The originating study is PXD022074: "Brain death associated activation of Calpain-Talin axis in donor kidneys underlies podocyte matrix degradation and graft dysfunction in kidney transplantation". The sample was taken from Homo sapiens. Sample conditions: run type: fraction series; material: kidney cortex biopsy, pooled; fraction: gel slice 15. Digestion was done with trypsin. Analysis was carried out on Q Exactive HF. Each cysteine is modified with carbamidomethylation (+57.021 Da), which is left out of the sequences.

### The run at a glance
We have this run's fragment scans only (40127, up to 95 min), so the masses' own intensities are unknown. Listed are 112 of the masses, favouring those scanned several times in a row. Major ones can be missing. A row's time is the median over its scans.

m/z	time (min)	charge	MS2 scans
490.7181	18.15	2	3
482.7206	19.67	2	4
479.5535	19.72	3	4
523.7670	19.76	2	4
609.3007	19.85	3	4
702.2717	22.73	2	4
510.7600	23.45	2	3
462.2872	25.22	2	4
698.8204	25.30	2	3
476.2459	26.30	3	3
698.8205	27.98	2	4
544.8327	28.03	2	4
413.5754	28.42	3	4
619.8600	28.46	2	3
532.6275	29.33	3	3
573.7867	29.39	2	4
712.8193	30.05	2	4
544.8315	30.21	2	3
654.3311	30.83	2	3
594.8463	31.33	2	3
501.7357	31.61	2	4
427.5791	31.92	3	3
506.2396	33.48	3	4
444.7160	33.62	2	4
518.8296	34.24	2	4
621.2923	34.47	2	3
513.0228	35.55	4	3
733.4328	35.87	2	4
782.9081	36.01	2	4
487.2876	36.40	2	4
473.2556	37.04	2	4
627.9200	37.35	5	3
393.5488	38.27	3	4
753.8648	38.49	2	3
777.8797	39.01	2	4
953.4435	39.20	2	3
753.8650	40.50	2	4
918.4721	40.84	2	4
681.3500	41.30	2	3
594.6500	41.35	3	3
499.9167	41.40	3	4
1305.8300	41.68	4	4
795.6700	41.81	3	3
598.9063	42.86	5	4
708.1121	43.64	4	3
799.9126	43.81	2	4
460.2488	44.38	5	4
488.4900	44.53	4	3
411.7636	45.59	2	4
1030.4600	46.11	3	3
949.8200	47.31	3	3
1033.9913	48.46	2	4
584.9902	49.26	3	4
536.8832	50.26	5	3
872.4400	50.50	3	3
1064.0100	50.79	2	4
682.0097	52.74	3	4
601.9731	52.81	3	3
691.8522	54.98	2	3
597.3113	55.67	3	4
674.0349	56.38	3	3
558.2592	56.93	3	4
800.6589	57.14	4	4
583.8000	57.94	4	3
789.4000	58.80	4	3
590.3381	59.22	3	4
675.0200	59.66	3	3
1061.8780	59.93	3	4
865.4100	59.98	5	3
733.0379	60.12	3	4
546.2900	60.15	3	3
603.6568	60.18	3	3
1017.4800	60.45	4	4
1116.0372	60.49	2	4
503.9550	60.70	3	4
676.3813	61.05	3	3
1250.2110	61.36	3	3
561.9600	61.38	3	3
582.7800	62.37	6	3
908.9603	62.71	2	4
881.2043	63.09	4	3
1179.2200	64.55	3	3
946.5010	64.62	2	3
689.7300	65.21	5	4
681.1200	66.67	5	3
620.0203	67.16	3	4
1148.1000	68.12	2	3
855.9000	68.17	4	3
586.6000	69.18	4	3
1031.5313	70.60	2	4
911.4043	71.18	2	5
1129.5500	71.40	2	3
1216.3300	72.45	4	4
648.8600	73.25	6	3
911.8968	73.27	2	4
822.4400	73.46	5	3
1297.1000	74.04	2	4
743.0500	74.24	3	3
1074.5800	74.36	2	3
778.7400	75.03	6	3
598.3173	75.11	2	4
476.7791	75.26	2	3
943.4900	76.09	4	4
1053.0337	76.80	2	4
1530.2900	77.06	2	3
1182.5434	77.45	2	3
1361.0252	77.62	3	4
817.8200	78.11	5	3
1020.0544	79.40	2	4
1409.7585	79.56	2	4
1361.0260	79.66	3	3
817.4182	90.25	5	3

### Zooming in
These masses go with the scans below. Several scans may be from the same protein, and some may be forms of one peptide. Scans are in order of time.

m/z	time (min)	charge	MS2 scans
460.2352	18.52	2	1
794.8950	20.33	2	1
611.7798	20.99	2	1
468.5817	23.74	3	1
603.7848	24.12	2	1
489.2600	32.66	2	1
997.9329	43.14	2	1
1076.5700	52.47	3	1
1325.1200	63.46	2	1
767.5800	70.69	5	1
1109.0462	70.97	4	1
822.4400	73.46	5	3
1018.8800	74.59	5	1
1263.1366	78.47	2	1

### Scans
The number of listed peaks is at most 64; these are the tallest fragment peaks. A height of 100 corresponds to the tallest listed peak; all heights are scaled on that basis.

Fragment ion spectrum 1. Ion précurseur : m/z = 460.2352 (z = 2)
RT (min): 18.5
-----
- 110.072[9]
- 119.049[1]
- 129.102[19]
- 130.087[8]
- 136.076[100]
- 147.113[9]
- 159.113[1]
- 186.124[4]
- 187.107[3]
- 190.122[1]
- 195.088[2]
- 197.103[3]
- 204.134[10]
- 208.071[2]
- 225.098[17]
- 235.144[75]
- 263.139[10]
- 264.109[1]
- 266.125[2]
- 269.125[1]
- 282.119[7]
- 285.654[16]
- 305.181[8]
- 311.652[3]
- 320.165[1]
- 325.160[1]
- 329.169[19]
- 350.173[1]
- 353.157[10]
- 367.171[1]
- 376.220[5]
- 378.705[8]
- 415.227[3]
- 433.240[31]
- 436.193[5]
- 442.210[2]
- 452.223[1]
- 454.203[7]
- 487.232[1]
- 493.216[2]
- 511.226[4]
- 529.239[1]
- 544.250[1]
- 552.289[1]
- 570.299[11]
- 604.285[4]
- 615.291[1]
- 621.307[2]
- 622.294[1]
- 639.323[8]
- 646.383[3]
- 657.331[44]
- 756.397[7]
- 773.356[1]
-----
Peak labels: 110.072 is immonium H, 129.102 is y1-H2O+, 130.087 is y1-NH3+, 136.076 is immonium Y, 147.113 is y1+, 186.124 is y2-H2O+, 187.107 is y2-NH3+, 195.088 is internal-HG, 197.103 is internal-SH-CO, 204.134 is y2+, 225.098 is internal-SH, 235.144 is a2+, 263.139 is b2+, 264.109 is internal-SHG-H2O, 266.125 is internal-HGA, 282.119 is internal-SHG, 285.654 is y6++, 305.181 is y3+, 320.165 is y7-H2O++, 329.169 is y7++, 350.173 is b3+, 353.157 is internal-SHGA, 367.171 is internal-HGAT, 376.220 is y4+, 378.705 is y8++, 415.227 is y5-H2O+, 433.240 is y5+, 487.232 is b4+, 544.250 is b5+, 552.289 is y6-H2O+, 570.299 is y6+, 615.291 is b6+, 639.323 is y7-H2O+, 657.331 is y7+, 756.397 is y8+, 773.356 is b8+
First choice: YVSHGATGK (near certain, 99%)

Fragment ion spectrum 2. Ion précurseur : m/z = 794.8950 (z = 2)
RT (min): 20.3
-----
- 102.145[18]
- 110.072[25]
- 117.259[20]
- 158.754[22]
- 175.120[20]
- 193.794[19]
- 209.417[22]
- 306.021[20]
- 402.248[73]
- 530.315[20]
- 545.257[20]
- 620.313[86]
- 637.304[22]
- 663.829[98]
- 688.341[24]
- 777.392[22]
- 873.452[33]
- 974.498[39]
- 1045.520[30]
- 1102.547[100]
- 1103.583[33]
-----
Compared with scan 1, the neutral mass is about 669.32 Da heavier. Moved by the same mass, divided by the ion's charge: that scan's y2+ to 873.452 (y8+ here), y3+ to 974.498 (y9+ here), y4+ to 1045.520 (y10+ here), y5+ to 1102.547 (y11+ here), y6++ to 620.313 (y12++ here).
Peak labels: 110.072 is immonium H, 175.120 is y1+, 402.248 is y3+, 620.313 is y12++, 663.829 is y13++, 688.341 is y6+, 873.452 is y8+, 974.498 is y9+, 1045.520 is y10+, 1102.547 is y11+
First choice: YVSHGATGKGNDQVR (near certain, 99%)

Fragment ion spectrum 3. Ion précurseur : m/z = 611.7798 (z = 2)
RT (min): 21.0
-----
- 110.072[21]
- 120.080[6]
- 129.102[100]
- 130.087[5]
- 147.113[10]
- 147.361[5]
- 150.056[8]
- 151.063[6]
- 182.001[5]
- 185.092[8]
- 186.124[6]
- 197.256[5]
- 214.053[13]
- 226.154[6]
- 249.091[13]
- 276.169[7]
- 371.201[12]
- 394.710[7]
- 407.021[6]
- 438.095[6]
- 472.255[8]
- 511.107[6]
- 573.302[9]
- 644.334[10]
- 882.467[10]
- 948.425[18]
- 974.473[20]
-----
Peak labels: 110.072 is immonium H, 129.102 is y1-H2O+, 130.087 is y1-NH3+, 147.113 is y1+, 185.092 is b2-CH4SO+, 249.091 is b2+, 371.201 is y3+, 472.255 is y4+, 573.302 is y5+, 644.334 is y6+, 974.473 is y9+
First choice: TM(+15.99)GCLATTHSK (near certain, 99%)

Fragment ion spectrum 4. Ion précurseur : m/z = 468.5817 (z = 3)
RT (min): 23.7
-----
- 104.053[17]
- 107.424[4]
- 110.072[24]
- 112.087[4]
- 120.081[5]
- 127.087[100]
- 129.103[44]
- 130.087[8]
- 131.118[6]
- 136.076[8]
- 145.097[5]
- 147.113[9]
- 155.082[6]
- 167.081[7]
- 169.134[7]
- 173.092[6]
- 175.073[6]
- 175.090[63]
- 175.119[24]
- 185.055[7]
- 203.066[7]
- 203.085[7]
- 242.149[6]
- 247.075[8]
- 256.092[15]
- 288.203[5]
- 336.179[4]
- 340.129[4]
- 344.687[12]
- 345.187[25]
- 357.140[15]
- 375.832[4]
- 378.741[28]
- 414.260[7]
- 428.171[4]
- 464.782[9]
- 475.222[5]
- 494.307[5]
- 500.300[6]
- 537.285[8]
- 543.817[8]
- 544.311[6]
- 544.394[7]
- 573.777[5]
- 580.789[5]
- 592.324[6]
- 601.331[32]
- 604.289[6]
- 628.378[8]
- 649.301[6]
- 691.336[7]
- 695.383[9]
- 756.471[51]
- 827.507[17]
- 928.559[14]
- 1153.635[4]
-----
Peak labels: 104.053 is immonium M, 112.087 is immonium R-NH3, 129.103 is y1-H2O+, 130.087 is y1-NH3+, 147.113 is y1+, 175.090 is a2+, 203.085 is b2+, 378.741 is y6++, 414.260 is y7++, 464.782 is y8++, 500.300 is y9++, 543.817 is y10++, 544.394 is y4+, 592.324 is y11-H2O++, 601.331 is y11++, 756.471 is y6+, 827.507 is y7+, 928.559 is y8+
First choice: AMDSATAPDKIRK (near certain, 99%)

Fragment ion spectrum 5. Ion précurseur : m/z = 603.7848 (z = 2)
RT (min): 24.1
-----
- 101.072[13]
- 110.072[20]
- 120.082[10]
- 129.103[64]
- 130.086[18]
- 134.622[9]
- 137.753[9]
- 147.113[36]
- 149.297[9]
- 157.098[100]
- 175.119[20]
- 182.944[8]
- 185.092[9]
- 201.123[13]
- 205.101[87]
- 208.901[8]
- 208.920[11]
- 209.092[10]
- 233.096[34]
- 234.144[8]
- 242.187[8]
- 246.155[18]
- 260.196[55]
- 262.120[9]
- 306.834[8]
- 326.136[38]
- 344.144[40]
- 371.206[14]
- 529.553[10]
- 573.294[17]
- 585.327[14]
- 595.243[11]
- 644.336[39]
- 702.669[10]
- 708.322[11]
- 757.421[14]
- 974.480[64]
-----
Against scan 3, this peptide measures about 15.99 Da lighter. Recurring here: that scan's y1+, y3+, y5+, y6+ and y9+. Moved by the same mass: scan 3's b2+ to 233.096.
Peak labels: 110.072 is immonium H, 129.103 is y1-H2O+, 130.086 is y1-NH3+, 147.113 is y1+, 205.101 is a2+, 233.096 is b2+, 234.144 is y2+, 262.120 is a3+, 371.206 is y3+, 573.294 is y5+, 644.336 is y6+, 757.421 is y7+, 974.480 is y9+
First choice: TMGCLATTHSK (near certain, 99%)

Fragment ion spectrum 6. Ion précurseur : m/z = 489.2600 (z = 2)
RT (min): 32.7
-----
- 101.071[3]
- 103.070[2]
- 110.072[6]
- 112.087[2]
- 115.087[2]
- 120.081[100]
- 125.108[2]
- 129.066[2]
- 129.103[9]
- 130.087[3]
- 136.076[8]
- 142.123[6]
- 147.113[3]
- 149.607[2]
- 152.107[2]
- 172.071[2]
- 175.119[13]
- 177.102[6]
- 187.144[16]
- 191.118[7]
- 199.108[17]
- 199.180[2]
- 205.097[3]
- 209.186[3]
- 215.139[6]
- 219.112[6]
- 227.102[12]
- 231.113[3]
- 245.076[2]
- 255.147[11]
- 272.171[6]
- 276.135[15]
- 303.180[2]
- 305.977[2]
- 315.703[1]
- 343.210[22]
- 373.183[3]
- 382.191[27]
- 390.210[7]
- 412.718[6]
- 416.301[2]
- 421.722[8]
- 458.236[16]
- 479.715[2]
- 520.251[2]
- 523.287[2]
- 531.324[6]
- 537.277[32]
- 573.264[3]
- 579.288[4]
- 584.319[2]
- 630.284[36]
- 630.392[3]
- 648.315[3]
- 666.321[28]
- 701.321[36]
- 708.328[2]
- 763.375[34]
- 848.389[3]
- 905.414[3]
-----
Peak labels: 101.071 is immonium Q, 112.087 is immonium R-NH3, 120.081 is immonium F, 175.119 is y1+, 187.144 is a2+, 199.108 is internal-TP, 215.139 is b2+, 227.102 is internal-PE, 303.180 is y2+, 373.183 is y3-NH3+, 382.191 is y6++, 390.210 is y3+, 520.251 is y4-NH3+, 537.277 is y4+, 648.315 is y5-H2O+, 666.321 is y5+, 763.375 is y6+
First choice: LTPEFSQR (very likely, 90%)

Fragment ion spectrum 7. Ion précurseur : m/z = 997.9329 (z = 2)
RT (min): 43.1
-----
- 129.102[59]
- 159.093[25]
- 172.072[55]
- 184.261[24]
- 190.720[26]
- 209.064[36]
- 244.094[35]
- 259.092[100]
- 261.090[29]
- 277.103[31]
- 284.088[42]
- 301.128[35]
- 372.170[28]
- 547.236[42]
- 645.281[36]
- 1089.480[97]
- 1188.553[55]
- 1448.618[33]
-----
Peak labels: 172.072 is internal-GN, 244.094 is internal-NE, 259.092 is y2-H2O+, 261.090 is internal-ME, 277.103 is y2+, 301.128 is b2+, 372.170 is b3+, 547.236 is y5+, 645.281 is b5+, 1089.480 is b9+, 1188.553 is b10+, 1448.618 is b12+
First choice: YHALCSQTQVMEVGNEE (very likely, 90%)

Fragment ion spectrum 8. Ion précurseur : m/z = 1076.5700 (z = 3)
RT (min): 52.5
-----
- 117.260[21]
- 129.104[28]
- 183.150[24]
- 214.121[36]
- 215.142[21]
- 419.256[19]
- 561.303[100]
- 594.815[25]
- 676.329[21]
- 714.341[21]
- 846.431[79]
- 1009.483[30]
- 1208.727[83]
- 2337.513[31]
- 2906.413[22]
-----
Peak labels: 129.104 is y1-H2O+, 561.303 is b5+, 676.329 is b6+
First choice: VEKFGDLILKATEPQMVLFNLYDDWLK via the M+2 peak (toss-up, 50%); VEKFGDLILKATEPQMVLFN(+0.98)LYDDWLK via the M+1 peak (long shot, 10%); something unlisted (toss-up, 40%)
Either deamidation, or the instrument picked a heavier isotope.

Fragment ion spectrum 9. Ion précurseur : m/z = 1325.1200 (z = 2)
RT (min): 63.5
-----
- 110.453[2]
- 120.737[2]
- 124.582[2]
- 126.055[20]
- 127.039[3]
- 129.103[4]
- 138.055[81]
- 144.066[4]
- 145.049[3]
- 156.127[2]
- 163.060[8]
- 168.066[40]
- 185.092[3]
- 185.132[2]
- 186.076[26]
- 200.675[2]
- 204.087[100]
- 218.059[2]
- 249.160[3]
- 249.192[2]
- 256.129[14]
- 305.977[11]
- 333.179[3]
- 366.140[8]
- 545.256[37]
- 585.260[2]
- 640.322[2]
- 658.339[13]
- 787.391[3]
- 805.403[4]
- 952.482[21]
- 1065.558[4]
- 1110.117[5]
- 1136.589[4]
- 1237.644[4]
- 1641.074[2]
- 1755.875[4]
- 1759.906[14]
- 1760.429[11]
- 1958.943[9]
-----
Peak labels: 129.103 is y1-H2O+, 138.055 is HexNAc fragment, 144.066 is HexNAc fragment, 168.066 is HexNAc-2H2O, 186.076 is HexNAc-H2O, 204.087 is HexNAc, 249.160 is a2+, 333.179 is y3+, 366.140 is HexHexNAc, 545.256 is y5+, 640.322 is y6-H2O+, 658.339 is y6+, 787.391 is b8-NH3+, 805.403 is y7+, 952.482 is y8+, 1065.558 is y9+, 1136.589 is y10+, 1237.644 is y11+, 1755.875 is Y0+, 1958.943 is Y1+
First choice: YLGN(+892.32)ATAIFFLPDEGK via the M+1 peak (very likely, 90%)

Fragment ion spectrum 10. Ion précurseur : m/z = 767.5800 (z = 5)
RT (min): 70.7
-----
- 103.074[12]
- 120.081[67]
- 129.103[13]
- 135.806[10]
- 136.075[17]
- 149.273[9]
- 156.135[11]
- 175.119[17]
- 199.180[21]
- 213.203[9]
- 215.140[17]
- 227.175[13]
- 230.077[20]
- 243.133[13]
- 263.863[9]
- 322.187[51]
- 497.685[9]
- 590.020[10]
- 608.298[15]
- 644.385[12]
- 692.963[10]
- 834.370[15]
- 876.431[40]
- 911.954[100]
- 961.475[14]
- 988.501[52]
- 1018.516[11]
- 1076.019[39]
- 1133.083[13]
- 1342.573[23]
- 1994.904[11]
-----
Peak labels: 120.081 is immonium F, 175.119 is y1+, 199.180 is internal-IL-CO, 227.175 is internal-IL, 230.077 is internal-DN, 608.298 is y16+++, 644.385 is y5+, 834.370 is b8+, 876.431 is y15++, 911.954 is y16++, 961.475 is y17++, 988.501 is y8+, 1018.516 is y18++, 1076.019 is y19++, 1342.573 is b12+
First choice: MGIDSSDKVDFFILLDNVAAEQAHNLPSCPMLKR via the M+2 peak (very likely, 90%)

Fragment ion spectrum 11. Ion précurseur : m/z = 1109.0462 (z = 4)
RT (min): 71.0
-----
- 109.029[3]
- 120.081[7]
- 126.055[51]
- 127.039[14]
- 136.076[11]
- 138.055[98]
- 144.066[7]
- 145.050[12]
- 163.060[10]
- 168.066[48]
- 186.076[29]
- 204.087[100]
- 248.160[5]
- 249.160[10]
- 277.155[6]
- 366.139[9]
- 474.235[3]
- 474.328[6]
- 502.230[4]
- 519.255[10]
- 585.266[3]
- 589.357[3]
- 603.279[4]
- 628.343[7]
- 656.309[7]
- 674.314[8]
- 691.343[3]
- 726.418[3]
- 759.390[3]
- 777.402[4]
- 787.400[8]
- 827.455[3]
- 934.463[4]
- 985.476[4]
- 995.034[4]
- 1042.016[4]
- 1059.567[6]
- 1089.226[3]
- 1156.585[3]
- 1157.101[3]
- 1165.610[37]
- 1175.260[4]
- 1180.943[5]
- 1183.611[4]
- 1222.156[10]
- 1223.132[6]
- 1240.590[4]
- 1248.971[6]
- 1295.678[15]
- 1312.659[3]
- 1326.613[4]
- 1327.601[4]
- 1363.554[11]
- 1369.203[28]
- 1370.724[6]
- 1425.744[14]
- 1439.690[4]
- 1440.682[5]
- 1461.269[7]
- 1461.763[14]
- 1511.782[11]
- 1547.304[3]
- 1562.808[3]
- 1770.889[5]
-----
Peak labels: no ion series assigned
First choice: no confident match

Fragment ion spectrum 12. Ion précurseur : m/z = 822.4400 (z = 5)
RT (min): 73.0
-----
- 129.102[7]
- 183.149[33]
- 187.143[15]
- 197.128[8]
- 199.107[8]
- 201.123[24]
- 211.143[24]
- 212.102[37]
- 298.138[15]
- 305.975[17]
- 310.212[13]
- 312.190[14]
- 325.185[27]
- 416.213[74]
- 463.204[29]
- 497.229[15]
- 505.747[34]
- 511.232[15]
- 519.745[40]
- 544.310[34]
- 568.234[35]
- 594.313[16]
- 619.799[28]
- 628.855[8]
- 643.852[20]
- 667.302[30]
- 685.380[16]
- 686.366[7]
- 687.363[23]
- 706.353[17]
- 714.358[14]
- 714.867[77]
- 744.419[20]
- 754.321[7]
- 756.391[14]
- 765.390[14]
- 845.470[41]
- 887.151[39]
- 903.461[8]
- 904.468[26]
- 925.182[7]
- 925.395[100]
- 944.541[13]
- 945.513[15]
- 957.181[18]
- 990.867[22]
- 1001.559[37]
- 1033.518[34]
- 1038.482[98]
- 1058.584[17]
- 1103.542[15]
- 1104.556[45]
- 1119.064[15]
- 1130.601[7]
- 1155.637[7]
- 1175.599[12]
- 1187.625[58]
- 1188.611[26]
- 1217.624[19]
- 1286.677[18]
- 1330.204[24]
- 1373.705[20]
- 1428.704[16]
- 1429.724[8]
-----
Peak labels: no ion series assigned
First choice: no reliable match

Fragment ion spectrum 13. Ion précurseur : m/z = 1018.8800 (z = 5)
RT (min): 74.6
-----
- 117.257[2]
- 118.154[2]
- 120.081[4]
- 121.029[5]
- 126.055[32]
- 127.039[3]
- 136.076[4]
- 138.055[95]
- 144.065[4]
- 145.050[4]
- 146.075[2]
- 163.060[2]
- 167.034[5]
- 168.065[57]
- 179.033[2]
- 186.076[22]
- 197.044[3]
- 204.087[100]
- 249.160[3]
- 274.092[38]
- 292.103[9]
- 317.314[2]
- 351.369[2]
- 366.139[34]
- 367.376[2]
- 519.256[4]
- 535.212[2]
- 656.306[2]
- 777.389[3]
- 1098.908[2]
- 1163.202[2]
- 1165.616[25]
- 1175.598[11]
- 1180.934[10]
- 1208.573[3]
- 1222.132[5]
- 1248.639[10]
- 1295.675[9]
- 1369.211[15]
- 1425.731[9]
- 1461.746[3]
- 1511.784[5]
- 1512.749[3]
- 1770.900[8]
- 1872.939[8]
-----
Peak labels: 120.081 is immonium F, 136.076 is immonium Y, 138.055 is HexNAc fragment, 144.065 is HexNAc fragment, 168.065 is HexNAc-2H2O, 186.076 is HexNAc-H2O, 204.087 is HexNAc, 249.160 is a2+, 274.092 is NeuAc-H2O, 292.103 is NeuAc, 366.139 is HexHexNAc, 519.256 is b5+, 777.389 is y20+++, 1165.616 is y20++, 1180.934 is Y0+++, 1222.132 is y21++, 1248.639 is Y1+++, 1295.675 is y22++, 1369.211 is y23++, 1425.731 is y12+, 1511.784 is y26++, 1770.900 is Y0++
First choice: YLGN(+1548.54)ATAIFFLPDEGKLQHLENELTHDIITK via the M+1 peak (very likely, 90%)

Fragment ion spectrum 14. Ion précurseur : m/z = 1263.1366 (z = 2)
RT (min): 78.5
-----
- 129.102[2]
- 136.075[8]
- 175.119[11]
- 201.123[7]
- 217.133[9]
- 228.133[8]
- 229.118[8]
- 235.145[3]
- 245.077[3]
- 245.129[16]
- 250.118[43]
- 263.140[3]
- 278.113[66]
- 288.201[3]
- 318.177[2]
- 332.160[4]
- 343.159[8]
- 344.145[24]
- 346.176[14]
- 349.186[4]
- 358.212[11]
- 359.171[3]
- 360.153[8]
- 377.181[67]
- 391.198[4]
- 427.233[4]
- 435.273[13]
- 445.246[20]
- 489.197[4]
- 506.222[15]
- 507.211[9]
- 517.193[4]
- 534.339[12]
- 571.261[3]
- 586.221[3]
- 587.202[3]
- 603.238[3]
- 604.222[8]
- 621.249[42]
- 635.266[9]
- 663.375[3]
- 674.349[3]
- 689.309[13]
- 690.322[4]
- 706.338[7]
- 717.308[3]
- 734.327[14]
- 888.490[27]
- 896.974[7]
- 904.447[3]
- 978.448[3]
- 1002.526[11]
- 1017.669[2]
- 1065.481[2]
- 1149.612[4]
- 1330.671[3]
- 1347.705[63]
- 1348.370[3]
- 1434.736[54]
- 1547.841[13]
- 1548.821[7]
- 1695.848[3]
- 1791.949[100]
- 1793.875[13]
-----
Peak labels: 136.075 is immonium Y, 175.119 is y1+, 201.123 is internal-LS, 217.133 is internal-PF-CO, 229.118 is internal-VE, 235.145 is internal-YV-CO, 245.077 is internal-ED, 245.129 is internal-PF, 250.118 is a2+, 263.140 is internal-YV, 278.113 is b2+, 288.201 is y2+, 344.145 is internal-VED, 346.176 is internal-PTF, 349.186 is a3+, 358.212 is internal-IPF, 359.171 is b3-H2O+, 360.153 is b3-NH3+, 377.181 is b3+, 435.273 is y3+, 445.246 is internal-PFLS, 489.197 is b4-NH3+, 506.222 is b4+, 507.211 is internal-YVED, 534.339 is y4+, 603.238 is b5-H2O+, 604.222 is b5-NH3+, 621.249 is b5+, 663.375 is y5+, 674.349 is y11++, 706.338 is a6+, 717.308 is b6-NH3+, 734.327 is b6+, 888.490 is y7+, 978.448 is b8+, 1002.526 is y8+, 1149.612 is y9+, 1330.671 is y11-NH3+, 1347.705 is y11+, 1434.736 is y12+, 1547.841 is y13+, 1791.949 is y15+
First choice: NYVEDIPFLSPTFNPQEVFIR (near certain, 99%)

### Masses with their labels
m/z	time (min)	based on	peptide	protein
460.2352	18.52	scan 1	YVSHGATGK	ASS1
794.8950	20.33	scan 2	YVSHGATGKGNDQVR	ASS1
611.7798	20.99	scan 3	TM(+15.99)GCLATTHSK	ABAT
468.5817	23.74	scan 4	AMDSATAPDKIRK	ACP6
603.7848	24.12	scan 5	TMGCLATTHSK	ABAT
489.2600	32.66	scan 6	LTPEFSQR	LANCL1
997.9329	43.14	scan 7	YHALCSQTQVMEVGNEE	ACP6
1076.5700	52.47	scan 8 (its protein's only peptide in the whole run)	VEKFGDLILKATEPQMVLFNLYDDWLK via the M+2 peak (only a guess)	PRPF8, if the peptide is right (rests on one peptide)
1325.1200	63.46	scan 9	YLGN(+892.32)ATAIFFLPDEGK via the M+1 peak	SERPINA1
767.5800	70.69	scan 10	MGIDSSDKVDFFILLDNVAAEQAHNLPSCPMLKR via the M+2 peak	ACP6
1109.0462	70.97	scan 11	unknown	-
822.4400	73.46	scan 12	unknown	-
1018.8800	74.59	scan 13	YLGN(+1548.54)ATAIFFLPDEGKLQHLENELTHDIITK via the M+1 peak	SERPINA1
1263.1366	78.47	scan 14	NYVEDIPFLSPTFNPQEVFIR	ACP6

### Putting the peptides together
- Scans 1 and 2: 2 peptides of Argininosuccinate synthase (ASS1, P00966). These scans cover residues 113-127 of its 412 residues.
- Scans 4, 7, 10 and 14: 4 peptides of Lysophosphatidic acid phosphatase type 6 (ACP6, Q9NPH0). These scans cover residues 142-162, 239-272, 315-327 and 412-428 of its 428 residues.
- Scans 9 and 13: 2 peptides of Alpha-1-antitrypsin (SERPINA1, P01009). These scans cover residues 268-298 of its 418 residues.